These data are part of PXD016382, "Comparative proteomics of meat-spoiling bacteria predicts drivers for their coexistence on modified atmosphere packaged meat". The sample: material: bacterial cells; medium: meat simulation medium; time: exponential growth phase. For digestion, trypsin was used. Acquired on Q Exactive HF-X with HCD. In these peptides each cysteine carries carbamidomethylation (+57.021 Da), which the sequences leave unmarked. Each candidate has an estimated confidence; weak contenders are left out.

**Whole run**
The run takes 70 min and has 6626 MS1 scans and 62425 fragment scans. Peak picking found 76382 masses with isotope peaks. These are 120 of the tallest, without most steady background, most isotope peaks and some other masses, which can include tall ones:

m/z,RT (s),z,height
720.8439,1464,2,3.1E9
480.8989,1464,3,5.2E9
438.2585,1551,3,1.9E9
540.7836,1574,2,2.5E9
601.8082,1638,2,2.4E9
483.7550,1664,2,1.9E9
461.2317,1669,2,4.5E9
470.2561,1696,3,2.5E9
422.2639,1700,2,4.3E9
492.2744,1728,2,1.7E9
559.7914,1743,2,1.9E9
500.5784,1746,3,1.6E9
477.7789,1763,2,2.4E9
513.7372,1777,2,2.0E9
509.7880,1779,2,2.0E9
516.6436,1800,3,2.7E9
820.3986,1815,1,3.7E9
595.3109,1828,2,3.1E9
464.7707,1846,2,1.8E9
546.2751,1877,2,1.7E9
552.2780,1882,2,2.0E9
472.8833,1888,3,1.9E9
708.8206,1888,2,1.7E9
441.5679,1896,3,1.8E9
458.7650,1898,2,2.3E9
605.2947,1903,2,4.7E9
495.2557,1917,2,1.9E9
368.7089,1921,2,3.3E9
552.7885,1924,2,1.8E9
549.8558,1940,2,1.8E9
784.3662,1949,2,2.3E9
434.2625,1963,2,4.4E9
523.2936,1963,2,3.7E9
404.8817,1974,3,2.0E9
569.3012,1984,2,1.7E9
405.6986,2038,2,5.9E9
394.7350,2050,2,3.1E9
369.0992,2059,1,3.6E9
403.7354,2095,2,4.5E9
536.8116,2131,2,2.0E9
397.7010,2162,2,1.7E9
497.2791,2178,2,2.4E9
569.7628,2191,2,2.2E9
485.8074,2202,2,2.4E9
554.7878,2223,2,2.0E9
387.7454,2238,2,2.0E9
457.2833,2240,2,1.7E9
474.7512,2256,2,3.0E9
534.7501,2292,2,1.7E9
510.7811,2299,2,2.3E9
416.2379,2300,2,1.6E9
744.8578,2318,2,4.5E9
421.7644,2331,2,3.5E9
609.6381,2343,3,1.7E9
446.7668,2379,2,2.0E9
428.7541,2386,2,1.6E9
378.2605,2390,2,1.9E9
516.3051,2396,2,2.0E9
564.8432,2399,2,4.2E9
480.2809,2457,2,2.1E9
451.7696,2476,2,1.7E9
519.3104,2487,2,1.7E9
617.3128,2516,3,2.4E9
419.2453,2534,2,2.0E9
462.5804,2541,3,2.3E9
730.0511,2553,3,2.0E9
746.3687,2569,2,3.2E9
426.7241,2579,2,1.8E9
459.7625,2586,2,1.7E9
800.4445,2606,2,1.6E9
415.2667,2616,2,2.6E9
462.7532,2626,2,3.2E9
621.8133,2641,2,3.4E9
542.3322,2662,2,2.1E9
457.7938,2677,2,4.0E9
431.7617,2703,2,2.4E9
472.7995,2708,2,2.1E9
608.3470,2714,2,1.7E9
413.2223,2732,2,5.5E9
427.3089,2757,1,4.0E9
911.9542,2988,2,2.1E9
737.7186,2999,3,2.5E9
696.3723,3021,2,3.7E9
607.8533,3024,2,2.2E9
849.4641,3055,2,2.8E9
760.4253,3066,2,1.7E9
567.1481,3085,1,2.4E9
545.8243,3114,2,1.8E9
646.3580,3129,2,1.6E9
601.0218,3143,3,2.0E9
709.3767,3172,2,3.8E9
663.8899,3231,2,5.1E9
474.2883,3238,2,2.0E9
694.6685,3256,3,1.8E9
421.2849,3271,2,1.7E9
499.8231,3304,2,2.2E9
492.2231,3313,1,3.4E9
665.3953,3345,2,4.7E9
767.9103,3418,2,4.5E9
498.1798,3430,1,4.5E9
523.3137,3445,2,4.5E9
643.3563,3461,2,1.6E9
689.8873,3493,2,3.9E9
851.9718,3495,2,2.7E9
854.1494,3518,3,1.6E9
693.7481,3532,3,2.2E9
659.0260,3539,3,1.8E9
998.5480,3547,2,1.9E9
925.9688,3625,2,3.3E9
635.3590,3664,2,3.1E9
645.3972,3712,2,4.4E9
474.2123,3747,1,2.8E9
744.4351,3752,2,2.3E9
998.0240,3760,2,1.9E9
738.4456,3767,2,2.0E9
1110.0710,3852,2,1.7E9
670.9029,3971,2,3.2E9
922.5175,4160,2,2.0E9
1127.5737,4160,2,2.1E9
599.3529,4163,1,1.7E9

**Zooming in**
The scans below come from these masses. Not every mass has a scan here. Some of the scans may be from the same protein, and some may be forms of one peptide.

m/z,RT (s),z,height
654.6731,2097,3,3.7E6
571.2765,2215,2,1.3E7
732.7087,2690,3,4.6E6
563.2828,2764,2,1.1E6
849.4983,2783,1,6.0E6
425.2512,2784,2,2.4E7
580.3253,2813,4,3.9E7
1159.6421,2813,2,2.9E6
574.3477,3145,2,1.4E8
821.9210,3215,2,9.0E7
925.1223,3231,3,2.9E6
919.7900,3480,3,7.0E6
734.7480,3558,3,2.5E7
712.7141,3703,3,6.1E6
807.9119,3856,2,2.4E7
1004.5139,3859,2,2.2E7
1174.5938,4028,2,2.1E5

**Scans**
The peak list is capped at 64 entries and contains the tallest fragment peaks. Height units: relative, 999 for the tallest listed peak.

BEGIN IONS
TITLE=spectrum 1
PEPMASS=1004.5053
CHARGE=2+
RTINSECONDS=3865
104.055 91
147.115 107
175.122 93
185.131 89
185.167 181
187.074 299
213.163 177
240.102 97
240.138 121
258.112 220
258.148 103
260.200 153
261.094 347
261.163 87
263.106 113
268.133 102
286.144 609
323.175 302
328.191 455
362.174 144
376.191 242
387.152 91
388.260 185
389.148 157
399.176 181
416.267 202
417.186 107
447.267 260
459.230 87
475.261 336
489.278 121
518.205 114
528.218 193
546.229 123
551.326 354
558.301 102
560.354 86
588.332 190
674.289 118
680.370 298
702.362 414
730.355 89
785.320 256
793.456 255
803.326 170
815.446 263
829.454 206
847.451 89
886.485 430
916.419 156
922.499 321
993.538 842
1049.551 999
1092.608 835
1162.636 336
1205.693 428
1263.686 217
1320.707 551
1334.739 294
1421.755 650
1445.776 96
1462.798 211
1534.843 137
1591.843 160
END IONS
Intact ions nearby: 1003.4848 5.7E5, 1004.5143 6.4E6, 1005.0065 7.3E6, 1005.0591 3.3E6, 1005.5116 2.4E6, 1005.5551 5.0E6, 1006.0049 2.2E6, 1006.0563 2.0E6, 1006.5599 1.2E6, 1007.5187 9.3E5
Ions assigned: Imm-M at 104.06, y1+ at 147.12, b2+ at 187.07, EQ-H2O internal at 240.10, EQ internal at 258.11, a3+ at 258.15, y2+ at 260.20, ME internal at 261.09, b3-H2O+ at 268.13, b3+ at 286.14, y3+ at 388.26, b4-H2O+ at 399.18, b4+ at 417.19, b5-H2O+ at 528.22, b5+ at 546.23, y4+ at 551.33, b6+ at 674.29, y5+ at 680.37, b7-H2O+ at 785.32, y6+ at 793.46, b8+ at 916.42, y7+ at 922.50, y8+ at 993.54, y9+ at 1092.61, y10+ at 1205.69, y11+ at 1334.74, y12-NH3+ at 1445.78, y12+ at 1462.80, y13+ at 1591.84
Possible sequences:
1. EGVMEQEIVAEIEYQLK - good, 90%
Protein: Xaa-Pro peptidase family protein (RAK27_06800, A0AAW9K7V1)
Likely also present: IVDFLTGTIYAINGDIQR (2+, m/z 1005.06): y1+ at 175.12, b2+ at 213.16, b3+ at 328.19, y3+ at 416.27, b4+ at 475.26, y6+ at 702.36, y7+ at 815.45, y8+ at 886.49, y9+ at 1049.55, y10+ at 1162.64, y11+ at 1263.69, y12+ at 1320.71, y13+ at 1421.76, y14+ at 1534.84

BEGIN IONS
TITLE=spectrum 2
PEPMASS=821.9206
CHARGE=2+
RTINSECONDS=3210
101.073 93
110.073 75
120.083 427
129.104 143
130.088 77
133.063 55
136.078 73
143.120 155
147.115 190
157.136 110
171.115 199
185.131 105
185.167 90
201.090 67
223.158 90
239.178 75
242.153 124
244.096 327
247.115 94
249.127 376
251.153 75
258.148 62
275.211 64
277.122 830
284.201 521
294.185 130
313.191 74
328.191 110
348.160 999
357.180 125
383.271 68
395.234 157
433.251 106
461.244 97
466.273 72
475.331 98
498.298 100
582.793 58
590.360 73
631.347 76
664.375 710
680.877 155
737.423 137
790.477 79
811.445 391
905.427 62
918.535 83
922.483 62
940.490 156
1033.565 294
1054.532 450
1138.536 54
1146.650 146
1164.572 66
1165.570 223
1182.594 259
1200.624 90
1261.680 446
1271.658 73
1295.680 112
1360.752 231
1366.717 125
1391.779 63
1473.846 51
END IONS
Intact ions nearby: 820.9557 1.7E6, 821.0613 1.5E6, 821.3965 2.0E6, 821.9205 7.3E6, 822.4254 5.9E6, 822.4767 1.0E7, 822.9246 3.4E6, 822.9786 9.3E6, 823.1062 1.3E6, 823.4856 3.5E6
Ions assigned: Imm-Q at 101.07, Imm-F at 120.08, y1-H2O+ at 129.10, y1-NH3+ at 130.09, y1+ at 147.12, AL-CO internal at 157.14, AL internal at 185.13, EA internal at 201.09, LQ internal at 242.15, NE internal at 244.10, a2+ at 249.13, b2+ at 277.12, y2+ at 294.19, ALQ internal at 313.19, b3+ at 348.16, y3+ at 395.23, a4+ at 433.25, b4+ at 461.24, y4+ at 466.27, y10-H2O++ at 582.79, y6+ at 664.38, y7+ at 811.45, y8-H2O+ at 922.48, y8+ at 940.49, y9+ at 1054.53, y10-NH3+ at 1165.57, y10+ at 1182.59, y11+ at 1295.68, y12+ at 1366.72
Possible sequences:
1. FEALQNEFPTATFK - firm, 99%
Protein: Xaa-Pro peptidase family protein (RAK27_06800, A0AAW9K7V1)

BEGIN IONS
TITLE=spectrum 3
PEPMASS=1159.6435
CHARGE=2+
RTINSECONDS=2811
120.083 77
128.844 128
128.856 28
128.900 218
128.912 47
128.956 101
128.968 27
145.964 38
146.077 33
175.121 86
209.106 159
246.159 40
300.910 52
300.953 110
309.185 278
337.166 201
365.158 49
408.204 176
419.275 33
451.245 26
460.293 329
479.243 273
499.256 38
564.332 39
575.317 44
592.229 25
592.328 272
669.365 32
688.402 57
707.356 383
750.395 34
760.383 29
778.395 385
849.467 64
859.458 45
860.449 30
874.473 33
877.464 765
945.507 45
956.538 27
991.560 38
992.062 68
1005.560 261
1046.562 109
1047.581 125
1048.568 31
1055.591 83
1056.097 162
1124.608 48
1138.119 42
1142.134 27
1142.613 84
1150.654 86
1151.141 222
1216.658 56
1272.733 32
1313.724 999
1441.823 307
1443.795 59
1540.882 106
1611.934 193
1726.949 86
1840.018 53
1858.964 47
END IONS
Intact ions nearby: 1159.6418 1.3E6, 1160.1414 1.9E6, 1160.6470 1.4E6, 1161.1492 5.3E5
Ions assigned: y1+ at 175.12, b2+ at 209.11, y2+ at 246.16, b3+ at 337.17, b4+ at 408.20, a5+ at 451.25, y4+ at 460.29, b5+ at 479.24, a6+ at 564.33, y5+ at 575.32, b6+ at 592.33, y6+ at 688.40, b7+ at 707.36, a8+ at 750.40, b8-H2O+ at 760.38, b8+ at 778.40, a9+ at 849.47, b9-H2O+ at 859.46, y8+ at 874.47, b9+ at 877.46, y9+ at 945.51, y20++ at 991.56, y20++ M+1 at 992.06, b10+ at 1005.56, y10+ at 1046.56, y21++ at 1055.59, y21++ M+1 at 1056.10, b12-NH3+ at 1142.61, y12+ at 1216.66, b13+ at 1272.73, y13+ at 1313.72, y14+ at 1441.82, y15+ at 1540.88, y16+ at 1611.93, y17+ at 1726.95
Possible sequences:
1. AHQAALDAVKPGITAGELDTIAR - firm, 99%
Protein: Xaa-Pro peptidase family protein (RAK27_06800, A0AAW9K7V1)

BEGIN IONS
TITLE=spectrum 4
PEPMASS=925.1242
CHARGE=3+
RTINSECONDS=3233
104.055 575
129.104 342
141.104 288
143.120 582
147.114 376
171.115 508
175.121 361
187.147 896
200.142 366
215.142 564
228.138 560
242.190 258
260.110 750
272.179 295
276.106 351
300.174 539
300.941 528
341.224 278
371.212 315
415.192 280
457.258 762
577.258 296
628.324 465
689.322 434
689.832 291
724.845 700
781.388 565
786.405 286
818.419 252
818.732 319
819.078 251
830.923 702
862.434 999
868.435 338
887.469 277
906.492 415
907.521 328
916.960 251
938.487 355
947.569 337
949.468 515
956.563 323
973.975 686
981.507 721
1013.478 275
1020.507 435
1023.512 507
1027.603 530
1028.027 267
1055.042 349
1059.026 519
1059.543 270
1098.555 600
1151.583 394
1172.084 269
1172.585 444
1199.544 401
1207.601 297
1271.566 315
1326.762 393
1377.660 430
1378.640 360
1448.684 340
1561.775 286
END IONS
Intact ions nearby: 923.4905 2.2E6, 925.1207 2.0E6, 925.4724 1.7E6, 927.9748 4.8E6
Ions assigned: Imm-M at 104.06, a2+ at 143.12, b2+ at 171.12, y1+ at 175.12, VLAG internal at 341.22, y4+ at 457.26, b5+ at 577.26, y6+ at 628.32, y14++ at 689.32, y15++ at 724.85, y16++ at 781.39, y17++ at 830.92, y8+ at 862.43, y18++ at 887.47, y9+ at 949.47, y20++ at 981.51, y10+ at 1020.51, y21++ at 1055.04, y22++ at 1098.56, y23++ at 1172.08, y23++ M+1 at 1172.59, y15+ at 1448.68, y16+ at 1561.78
Possible sequences:
1. GIMQM[+15.9949]SFSTIVLAGDNAASPHGNPGQR picked at isotope +1 - good, 95%
Protein: Xaa-Pro peptidase family protein (RAK27_06800, A0AAW9K7V1)

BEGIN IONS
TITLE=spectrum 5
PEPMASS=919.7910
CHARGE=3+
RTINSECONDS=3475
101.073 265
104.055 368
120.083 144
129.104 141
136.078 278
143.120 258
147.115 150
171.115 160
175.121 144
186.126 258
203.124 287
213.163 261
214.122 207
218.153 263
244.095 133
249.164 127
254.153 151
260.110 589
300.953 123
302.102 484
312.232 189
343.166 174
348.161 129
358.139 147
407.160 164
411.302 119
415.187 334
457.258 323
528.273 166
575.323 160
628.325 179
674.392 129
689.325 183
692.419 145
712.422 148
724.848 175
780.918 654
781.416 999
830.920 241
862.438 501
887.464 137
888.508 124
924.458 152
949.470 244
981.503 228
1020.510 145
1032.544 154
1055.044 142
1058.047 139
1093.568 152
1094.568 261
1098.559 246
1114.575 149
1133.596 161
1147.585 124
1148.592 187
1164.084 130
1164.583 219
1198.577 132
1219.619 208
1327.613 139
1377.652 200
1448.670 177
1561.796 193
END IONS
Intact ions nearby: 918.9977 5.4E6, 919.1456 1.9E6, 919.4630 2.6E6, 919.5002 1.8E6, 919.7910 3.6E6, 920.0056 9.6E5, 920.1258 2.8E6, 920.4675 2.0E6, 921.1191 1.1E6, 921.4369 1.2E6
Ions assigned: Imm-Q at 101.07, Imm-M at 104.06, Imm-F at 120.08, a2+ at 143.12, b2+ at 171.12, y1+ at 175.12, AGD internal at 244.10, AGDN internal at 358.14, y4+ at 457.26, y6+ at 628.33, y14++ at 689.33, y15++ at 724.85, y17++ at 830.92, y8+ at 862.44, y18++ at 887.46, y9+ at 949.47, y20++ at 981.50, y10+ at 1020.51, y21++ at 1055.04, y22++ at 1098.56, y23++ at 1164.08, y23++ M+1 at 1164.58, y14+ at 1377.65, y15+ at 1448.67
Possible sequences:
1. GIMQMSFSTIVLAGDNAASPHGNPGQR picked at isotope +1 - good, 95%
Protein: Xaa-Pro peptidase family protein (RAK27_06800, A0AAW9K7V1)

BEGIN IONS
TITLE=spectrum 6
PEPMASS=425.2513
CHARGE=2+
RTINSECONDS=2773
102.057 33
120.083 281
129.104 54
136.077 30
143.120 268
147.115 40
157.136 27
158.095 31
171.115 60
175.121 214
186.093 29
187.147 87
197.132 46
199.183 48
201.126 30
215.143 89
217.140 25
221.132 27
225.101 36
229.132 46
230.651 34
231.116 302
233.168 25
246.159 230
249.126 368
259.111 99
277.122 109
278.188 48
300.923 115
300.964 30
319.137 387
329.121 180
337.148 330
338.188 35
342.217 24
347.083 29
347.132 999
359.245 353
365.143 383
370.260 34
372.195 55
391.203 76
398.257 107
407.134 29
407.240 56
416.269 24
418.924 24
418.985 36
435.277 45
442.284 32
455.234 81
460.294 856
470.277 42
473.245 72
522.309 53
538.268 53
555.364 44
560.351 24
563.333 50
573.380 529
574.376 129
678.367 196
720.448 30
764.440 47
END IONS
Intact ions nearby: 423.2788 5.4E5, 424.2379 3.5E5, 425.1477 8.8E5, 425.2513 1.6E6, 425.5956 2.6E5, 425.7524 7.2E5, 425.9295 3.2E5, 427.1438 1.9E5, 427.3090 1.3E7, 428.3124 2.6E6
Ions assigned: a1+ at 102.06, Imm-F at 120.08, y1-NH3+ at 158.10, y1+ at 175.12, LT-CO internal at 187.15, LT-H2O internal at 197.13, LT internal at 215.14, y2-NH3+ at 229.13, y4++ at 230.65, y2+ at 246.16, a2+ at 249.13, b2-H2O+ at 259.11, b2+ at 277.12, y5-H2O++ at 278.19, y3-NH3+ at 342.22, y3+ at 359.25, b3-H2O+ at 372.20, y4-H2O+ at 442.28, y4+ at 460.29, b4-H2O+ at 473.25, y5-H2O+ at 555.36, y5+ at 573.38, y6+ at 720.45
Possible sequences:
1. EFLTLAR - firm, 99%
Protein: Xaa-Pro peptidase family protein (RAK27_06800, A0AAW9K7V1)

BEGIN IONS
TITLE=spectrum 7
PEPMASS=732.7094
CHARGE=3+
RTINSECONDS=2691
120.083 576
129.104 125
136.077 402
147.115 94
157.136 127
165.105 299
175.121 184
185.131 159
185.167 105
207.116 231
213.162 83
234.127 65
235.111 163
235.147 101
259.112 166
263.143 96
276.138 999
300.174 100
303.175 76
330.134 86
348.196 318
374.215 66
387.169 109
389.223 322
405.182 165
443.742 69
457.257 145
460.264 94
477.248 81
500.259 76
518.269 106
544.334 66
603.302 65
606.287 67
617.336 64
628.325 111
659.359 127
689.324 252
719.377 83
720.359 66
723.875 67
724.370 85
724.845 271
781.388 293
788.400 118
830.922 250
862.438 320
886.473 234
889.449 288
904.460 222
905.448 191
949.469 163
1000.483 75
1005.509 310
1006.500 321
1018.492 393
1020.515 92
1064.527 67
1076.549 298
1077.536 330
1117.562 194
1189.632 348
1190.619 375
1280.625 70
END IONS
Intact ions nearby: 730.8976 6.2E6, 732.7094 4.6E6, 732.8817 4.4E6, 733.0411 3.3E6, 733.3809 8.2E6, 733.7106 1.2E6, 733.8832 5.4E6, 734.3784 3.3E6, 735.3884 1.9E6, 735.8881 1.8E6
Ions assigned: Imm-F at 120.08, y1+ at 175.12, a2+ at 207.12, b2+ at 235.11, b4-H2O+ at 405.18, y4+ at 457.26, b5-H2O+ at 518.27, y12++ at 603.30, b6-H2O+ at 617.34, y6+ at 628.33, y14++ at 689.32, y15++ at 724.85, y16++ at 781.39, y17++ at 830.92, y8+ at 862.44, y9+ at 949.47, y10+ at 1020.52
Possible sequences:
1. SFSTIVLAGDNAASPHGNPGQR - firm, 99%
Protein: Xaa-Pro peptidase family protein (RAK27_06800, A0AAW9K7V1)

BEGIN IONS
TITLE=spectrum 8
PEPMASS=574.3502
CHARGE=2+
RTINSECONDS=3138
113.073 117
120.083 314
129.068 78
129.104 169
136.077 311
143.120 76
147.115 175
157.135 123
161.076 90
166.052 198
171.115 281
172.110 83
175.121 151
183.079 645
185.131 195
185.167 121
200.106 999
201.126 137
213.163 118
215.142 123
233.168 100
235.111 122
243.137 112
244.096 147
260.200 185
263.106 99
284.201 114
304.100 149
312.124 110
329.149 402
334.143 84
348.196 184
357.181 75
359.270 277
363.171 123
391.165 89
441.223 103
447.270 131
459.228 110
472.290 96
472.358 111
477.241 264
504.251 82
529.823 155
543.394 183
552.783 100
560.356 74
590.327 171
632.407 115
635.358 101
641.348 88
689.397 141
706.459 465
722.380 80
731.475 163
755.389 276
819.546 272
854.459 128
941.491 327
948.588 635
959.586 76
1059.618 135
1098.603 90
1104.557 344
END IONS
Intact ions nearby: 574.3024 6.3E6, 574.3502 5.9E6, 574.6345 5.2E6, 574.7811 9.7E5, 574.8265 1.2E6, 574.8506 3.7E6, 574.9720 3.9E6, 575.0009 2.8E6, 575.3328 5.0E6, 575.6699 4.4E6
Ions assigned: y1-H2O+ at 129.10, Imm-Y at 136.08, y1+ at 147.12, AI-CO internal at 157.14, a2+ at 172.11, b2-NH3+ at 183.08, AI internal at 185.13, IV-CO internal at 185.17, b2+ at 200.11, IV internal at 213.16, EI-CO internal at 215.14, YA internal at 235.11, EI internal at 243.14, y2+ at 260.20, AIV internal at 284.20, b3-NH3+ at 312.12, b3+ at 329.15, IYA internal at 348.20, y3+ at 359.27, y4+ at 472.36, EIYA internal at 477.24, y9-H2O++ at 529.82, y5+ at 543.39, y6+ at 706.46, y7+ at 819.55, y8+ at 948.59, y9-NH3+ at 1059.62
Possible sequences:
1. AQEIYAIVLK - firm, 99%
Protein: Xaa-Pro peptidase family protein (RAK27_06800, A0AAW9K7V1)
Likely also present: IGADFLYSVNSLHER (3+, m/z 574.30): b2+ at 171.12, y1+ at 175.12, b4+ at 357.18, y3+ at 441.22, b5+ at 504.25, y5+ at 641.35, y6+ at 755.39, y7+ at 854.46, y8+ at 941.49, y9+ at 1104.56

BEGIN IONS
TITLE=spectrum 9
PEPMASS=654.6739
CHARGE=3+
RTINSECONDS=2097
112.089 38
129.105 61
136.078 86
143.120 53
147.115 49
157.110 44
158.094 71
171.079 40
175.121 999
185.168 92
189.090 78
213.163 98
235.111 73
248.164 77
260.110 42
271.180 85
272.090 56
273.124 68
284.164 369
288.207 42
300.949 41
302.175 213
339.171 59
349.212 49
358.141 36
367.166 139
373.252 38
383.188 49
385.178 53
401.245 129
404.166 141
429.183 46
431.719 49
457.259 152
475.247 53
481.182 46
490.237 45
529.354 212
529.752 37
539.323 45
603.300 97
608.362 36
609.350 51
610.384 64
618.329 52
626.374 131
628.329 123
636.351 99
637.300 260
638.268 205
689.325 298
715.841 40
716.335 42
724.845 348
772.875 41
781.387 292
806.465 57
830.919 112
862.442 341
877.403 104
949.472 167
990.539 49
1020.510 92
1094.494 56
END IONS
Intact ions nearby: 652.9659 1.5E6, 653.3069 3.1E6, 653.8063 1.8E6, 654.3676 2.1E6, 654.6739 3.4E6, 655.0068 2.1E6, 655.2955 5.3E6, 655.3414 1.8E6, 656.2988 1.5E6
Relative to scan 7, the neutral mass is about 234.11 Da lighter. The peaks in common include scan 7's y8+, y9+, y10+, y12++, y14++, y15++, y16++ and y17++.
Ions assigned: Imm-R-NH3 at 112.09, y1-H2O+ at 157.11, y1-NH3+ at 158.09, b2-H2O+ at 171.08, y1+ at 175.12, IV-CO internal at 185.17, b2+ at 189.09, IV internal at 213.16, b3-H2O+ at 284.16, b3+ at 302.18, AGDN internal at 358.14, a4+ at 373.25, b4+ at 401.25, y8++ at 431.72, y4+ at 457.26, y12++ at 603.30, y6+ at 628.33, y14++ at 689.33, y15-H2O++ at 715.84, y15-NH3++ at 716.34, y15++ at 724.85, y16-NH3++ at 772.88, y16++ at 781.39, y17++ at 830.92, y8+ at 862.44, y9+ at 949.47, y10+ at 1020.51
Possible sequences:
1. STIVLAGDNAASPHGNPGQR - firm, 99%
Protein: Xaa-Pro peptidase family protein (RAK27_06800, A0AAW9K7V1)

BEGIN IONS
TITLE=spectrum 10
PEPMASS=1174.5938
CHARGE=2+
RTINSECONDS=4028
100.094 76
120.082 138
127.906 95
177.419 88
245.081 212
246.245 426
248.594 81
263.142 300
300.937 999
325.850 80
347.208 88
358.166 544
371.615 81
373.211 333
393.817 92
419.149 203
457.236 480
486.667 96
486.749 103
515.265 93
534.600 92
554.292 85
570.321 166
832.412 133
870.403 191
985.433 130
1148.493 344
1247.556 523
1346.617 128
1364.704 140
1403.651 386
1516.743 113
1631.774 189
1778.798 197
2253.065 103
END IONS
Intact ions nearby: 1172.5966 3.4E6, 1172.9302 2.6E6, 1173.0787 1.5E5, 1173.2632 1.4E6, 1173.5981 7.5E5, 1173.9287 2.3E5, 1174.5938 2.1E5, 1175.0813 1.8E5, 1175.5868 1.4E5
Ions assigned: Imm-F at 120.08, b2+ at 245.08, VY internal at 263.14, y3+ at 347.21, b3+ at 358.17, b4+ at 457.24, b5+ at 570.32, b7+ at 832.41, y8+ at 870.40, y9+ at 985.43, y10+ at 1148.49, y11+ at 1247.56, y12+ at 1346.62, y13+ at 1403.65, y14+ at 1516.74, y15+ at 1631.77
Possible sequences:
1. DELVLFDLGVVYDGYTSDATR - good, 90%
Protein: Xaa-Pro peptidase family protein (RAK27_06800, A0AAW9K7V1)

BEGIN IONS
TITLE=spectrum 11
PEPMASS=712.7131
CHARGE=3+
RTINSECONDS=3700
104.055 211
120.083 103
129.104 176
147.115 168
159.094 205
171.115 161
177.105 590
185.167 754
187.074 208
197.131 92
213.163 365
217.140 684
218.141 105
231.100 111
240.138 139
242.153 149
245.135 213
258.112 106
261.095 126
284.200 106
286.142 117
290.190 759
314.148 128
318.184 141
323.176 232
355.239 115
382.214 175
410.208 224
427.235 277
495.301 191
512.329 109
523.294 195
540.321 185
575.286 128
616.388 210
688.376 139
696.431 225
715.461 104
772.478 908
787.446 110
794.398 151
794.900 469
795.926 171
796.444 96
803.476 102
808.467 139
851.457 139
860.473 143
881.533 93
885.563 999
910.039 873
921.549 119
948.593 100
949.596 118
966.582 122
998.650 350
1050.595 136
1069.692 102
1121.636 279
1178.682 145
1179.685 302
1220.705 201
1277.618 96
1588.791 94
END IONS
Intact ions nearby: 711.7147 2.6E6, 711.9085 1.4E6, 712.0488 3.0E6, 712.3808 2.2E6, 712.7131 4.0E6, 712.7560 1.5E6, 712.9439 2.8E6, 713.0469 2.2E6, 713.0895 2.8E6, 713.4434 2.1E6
Against scan 1, the neutral mass is about 128.12 Da heavier. Recurring here: that scan's b2+, b3+ and y1+. Shifted by that mass: scan 1's y8+ to 1121.64 (y9+ here), y9+ to 1220.71 (y10+ here).
Ions assigned: Imm-M at 104.06, y1-H2O+ at 129.10, y1+ at 147.12, b2+ at 187.07, b3+ at 286.14, y6+ at 808.47, y14++ at 860.47, y7+ at 921.55, y8+ at 1050.60, y9+ at 1121.64, y10+ at 1220.71
Possible sequences:
1. EGVMEQEIVAEIEYQLKK - good, 90%
Protein: Xaa-Pro peptidase family protein (RAK27_06800, A0AAW9K7V1)
Likely also present: LGANAILGVSIAVAR (2+, m/z 712.94): b2+ at 171.12, b3+ at 242.15, b5+ at 427.24, b6+ at 540.32, y6+ at 616.39, y8+ at 772.48, y9+ at 885.56, y10+ at 998.65, y11+ at 1069.69

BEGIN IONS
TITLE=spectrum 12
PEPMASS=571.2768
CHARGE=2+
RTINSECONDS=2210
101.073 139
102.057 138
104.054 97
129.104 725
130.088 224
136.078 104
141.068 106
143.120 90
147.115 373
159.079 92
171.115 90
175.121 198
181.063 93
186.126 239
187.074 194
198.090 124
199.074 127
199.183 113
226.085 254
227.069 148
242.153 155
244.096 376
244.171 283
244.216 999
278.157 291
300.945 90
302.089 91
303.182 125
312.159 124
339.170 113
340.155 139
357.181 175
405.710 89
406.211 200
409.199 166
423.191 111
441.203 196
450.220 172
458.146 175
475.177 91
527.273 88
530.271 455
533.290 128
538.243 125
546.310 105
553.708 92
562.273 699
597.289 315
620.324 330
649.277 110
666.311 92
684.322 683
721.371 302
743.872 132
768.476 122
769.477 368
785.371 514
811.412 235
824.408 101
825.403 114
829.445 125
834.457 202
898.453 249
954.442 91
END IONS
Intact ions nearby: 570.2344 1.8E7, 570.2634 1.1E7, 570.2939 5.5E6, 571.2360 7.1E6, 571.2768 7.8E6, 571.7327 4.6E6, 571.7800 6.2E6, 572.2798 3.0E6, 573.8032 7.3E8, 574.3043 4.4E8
Ions assigned: a1+ at 101.07, Imm-M at 104.05, y1+ at 175.12, b2-H2O+ at 226.09, b2-NH3+ at 227.07, b2+ at 244.10, y2+ at 303.18, b3-H2O+ at 339.17, b3-NH3+ at 340.16, b3+ at 357.18, b4-NH3+ at 441.20, y3+ at 450.22, y4-CH4SO+ at 533.29, precursor-H2O++ at 562.27, y4+ at 597.29, y5-CH4SO+ at 620.32, y5-H2O+ at 666.31, y5+ at 684.32, y6-CH4SO+ at 721.37, y6+ at 785.37, y7-CH4SO+ at 834.46, y7+ at 898.45
Possible sequences:
1. QDLTSFM[+15.9949]QR - firm, 99%
Protein: Xaa-Pro peptidase family protein (RAK27_06800, A0AAW9K7V1)

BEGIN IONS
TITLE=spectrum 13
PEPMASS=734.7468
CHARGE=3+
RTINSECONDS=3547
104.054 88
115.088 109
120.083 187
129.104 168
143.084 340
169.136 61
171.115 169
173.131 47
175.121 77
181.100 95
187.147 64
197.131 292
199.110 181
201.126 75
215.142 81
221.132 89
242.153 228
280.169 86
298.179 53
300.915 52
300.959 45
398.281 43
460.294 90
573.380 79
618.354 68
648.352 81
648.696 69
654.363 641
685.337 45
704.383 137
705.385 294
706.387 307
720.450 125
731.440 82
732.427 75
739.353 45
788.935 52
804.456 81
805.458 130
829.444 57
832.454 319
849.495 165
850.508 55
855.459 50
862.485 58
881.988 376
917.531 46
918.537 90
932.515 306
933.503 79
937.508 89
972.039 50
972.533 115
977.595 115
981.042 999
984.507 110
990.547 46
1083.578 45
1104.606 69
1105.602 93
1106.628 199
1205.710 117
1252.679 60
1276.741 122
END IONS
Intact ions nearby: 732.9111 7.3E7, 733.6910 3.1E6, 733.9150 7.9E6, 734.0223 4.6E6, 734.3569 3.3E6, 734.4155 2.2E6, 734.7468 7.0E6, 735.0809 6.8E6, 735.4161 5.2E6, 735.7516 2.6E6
Relative to scan 6, this peptide measures about 1352.73 Da heavier. Shared peaks include scan 6's y1+, y4+, y5+ and y6+.
Ions assigned: a2+ at 115.09, Imm-F at 120.08, b2+ at 143.08, VP-CO internal at 169.14, AV internal at 171.12, TV-CO internal at 173.13, y1+ at 175.12, PT-H2O internal at 181.10, LT-CO internal at 187.15, VP internal at 197.13, PT internal at 199.11, TV internal at 201.13, LT internal at 215.14, b3+ at 242.15, VPT-H2O internal at 280.17, VPT internal at 298.18, y4+ at 460.29, y5+ at 573.38, y17+++ at 654.36, PTVSNW internal at 685.34, y6+ at 720.45, y13++ at 788.94, y14++ at 832.45, y7+ at 849.50, y15++ at 881.99, y16++ at 932.52, y17-H2O++ at 972.04, y17-NH3++ at 972.53, y8+ at 977.60, y17++ at 981.04, y9+ at 1106.63, y10+ at 1205.71, y11+ at 1276.74
Possible sequences:
1. AAVPTVSNWAVEKEFLTLAR - firm, 99%
Protein: Xaa-Pro peptidase family protein (RAK27_06800, A0AAW9K7V1)
Likely also present: KVAVVEENDVQQMIDTLAAK (3+, m/z 734.40): b4+ at 398.28, y6+ at 618.35, y7+ at 731.44, y8+ at 862.49, b9+ at 984.51, y9+ at 990.55, b10+ at 1083.58

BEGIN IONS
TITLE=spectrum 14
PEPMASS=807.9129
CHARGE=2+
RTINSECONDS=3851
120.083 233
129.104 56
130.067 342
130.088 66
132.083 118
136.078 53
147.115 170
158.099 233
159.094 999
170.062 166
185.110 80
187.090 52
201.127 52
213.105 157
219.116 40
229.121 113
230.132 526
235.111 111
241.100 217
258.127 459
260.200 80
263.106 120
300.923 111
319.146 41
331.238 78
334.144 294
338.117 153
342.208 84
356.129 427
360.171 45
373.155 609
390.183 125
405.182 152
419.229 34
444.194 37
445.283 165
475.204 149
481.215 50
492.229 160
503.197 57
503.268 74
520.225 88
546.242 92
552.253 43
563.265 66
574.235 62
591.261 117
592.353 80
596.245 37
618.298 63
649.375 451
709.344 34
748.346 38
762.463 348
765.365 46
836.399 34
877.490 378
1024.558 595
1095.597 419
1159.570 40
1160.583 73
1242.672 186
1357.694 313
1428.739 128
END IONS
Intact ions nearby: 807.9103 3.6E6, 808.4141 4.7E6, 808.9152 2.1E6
Ions assigned: Imm-F at 120.08, y1-H2O+ at 129.10, y1-NH3+ at 130.09, y1+ at 147.12, Imm-W at 159.09, EV-CO internal at 201.13, FA internal at 219.12, EV internal at 229.12, a2+ at 230.13, DF-CO internal at 235.11, b2+ at 258.13, y2+ at 260.20, DF internal at 263.11, GFN internal at 319.15, y3+ at 331.24, ADF internal at 334.14, b3+ at 373.16, GFNA internal at 390.18, ADFA internal at 405.18, y4+ at 445.28, DFAF internal at 481.22, a4+ at 492.23, b4+ at 520.23, a5+ at 563.27, b5+ at 591.26, y5+ at 592.35, y6+ at 649.38, y8+ at 877.49, y9+ at 1024.56, y10+ at 1095.60, y11+ at 1242.67, y12+ at 1357.69, y13+ at 1428.74
Possible sequences:
1. WADFAFEVGFNAIK - firm, 99%
Protein: a variant or close relative of Xaa-Pro peptidase family protein (RAK27_06800, A0AAW9K7V1)

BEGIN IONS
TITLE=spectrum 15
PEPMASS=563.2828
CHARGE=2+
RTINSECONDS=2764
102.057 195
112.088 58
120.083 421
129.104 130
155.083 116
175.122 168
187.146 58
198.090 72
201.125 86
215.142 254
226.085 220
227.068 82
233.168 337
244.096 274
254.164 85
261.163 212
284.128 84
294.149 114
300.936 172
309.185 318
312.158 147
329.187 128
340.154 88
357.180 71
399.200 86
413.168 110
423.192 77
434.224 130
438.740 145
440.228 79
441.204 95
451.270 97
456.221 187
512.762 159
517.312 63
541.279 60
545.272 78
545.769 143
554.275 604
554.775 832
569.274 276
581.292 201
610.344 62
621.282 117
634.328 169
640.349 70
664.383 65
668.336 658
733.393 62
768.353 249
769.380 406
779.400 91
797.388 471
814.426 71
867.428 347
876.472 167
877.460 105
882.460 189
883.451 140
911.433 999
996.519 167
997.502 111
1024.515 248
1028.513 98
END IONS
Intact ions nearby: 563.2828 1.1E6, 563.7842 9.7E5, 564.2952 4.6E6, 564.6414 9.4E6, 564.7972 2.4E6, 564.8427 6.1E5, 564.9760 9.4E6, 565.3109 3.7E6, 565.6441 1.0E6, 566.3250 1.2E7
Relative to scan 12, this peptide measures about 15.99 Da lighter. Recurring here: that scan's b2+, b3+ and y1+. Shifted by that mass: that scan's y3+ to 434.22, y4+ to 581.29, y5+ to 668.34, y6+ to 769.38, y7+ to 882.46.
Ions assigned: Imm-R-NH3 at 112.09, Imm-F at 120.08, y1+ at 175.12, b2-H2O+ at 226.09, b2-NH3+ at 227.07, b2+ at 244.10, a3+ at 329.19, b3-NH3+ at 340.15, b3+ at 357.18, y3+ at 434.22, b4-H2O+ at 440.23, b4-NH3+ at 441.20, b5+ at 545.27, precursor-H2O++ at 554.28, precursor-NH3++ at 554.78, y4+ at 581.29, y5+ at 668.34, y6+ at 769.38, y7+ at 882.46, y8+ at 997.50
Possible sequences:
1. QDLTSFMQR - good, 90%
Protein: Xaa-Pro peptidase family protein (RAK27_06800, A0AAW9K7V1)

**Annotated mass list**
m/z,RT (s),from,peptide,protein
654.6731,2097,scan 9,STIVLAGDNAASPHGNPGQR,Xaa-Pro peptidase family protein (A0AAW9K7V1)
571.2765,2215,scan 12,QDLTSFM[+15.9949]QR,Xaa-Pro peptidase family protein (A0AAW9K7V1)
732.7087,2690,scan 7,SFSTIVLAGDNAASPHGNPGQR,Xaa-Pro peptidase family protein (A0AAW9K7V1)
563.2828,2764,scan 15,QDLTSFMQR,Xaa-Pro peptidase family protein (A0AAW9K7V1)
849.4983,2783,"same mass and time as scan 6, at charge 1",EFLTLAR,Xaa-Pro peptidase family protein (A0AAW9K7V1)
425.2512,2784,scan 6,EFLTLAR,Xaa-Pro peptidase family protein (A0AAW9K7V1)
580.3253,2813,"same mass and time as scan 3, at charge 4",AHQAALDAVKPGITAGELDTIAR,Xaa-Pro peptidase family protein (A0AAW9K7V1)
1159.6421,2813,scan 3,AHQAALDAVKPGITAGELDTIAR,Xaa-Pro peptidase family protein (A0AAW9K7V1)
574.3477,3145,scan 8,AQEIYAIVLK,Xaa-Pro peptidase family protein (A0AAW9K7V1)
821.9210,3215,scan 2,FEALQNEFPTATFK,Xaa-Pro peptidase family protein (A0AAW9K7V1)
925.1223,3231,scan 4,GIMQM[+15.9949]SFSTIVLAGDNAASPHGNPGQR picked at isotope +1,Xaa-Pro peptidase family protein (A0AAW9K7V1)
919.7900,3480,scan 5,GIMQMSFSTIVLAGDNAASPHGNPGQR picked at isotope +1,Xaa-Pro peptidase family protein (A0AAW9K7V1)
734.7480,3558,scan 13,AAVPTVSNWAVEKEFLTLAR,Xaa-Pro peptidase family protein (A0AAW9K7V1)
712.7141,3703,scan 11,EGVMEQEIVAEIEYQLKK,Xaa-Pro peptidase family protein (A0AAW9K7V1)
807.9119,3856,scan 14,WADFAFEVGFNAIK,a variant or close relative of Xaa-Pro peptidase family protein (A0AAW9K7V1)
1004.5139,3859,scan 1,EGVMEQEIVAEIEYQLK,Xaa-Pro peptidase family protein (A0AAW9K7V1)
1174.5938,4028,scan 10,DELVLFDLGVVYDGYTSDATR,Xaa-Pro peptidase family protein (A0AAW9K7V1)

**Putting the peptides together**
- Scans 1, 2, 3, 4, 5, 6, 7, 8, 9, 10, 11, 12, 13, 14 and 15: 13 peptides of Xaa-Pro peptidase family protein (RAK27_06800, A0AAW9K7V1) or of its close relatives.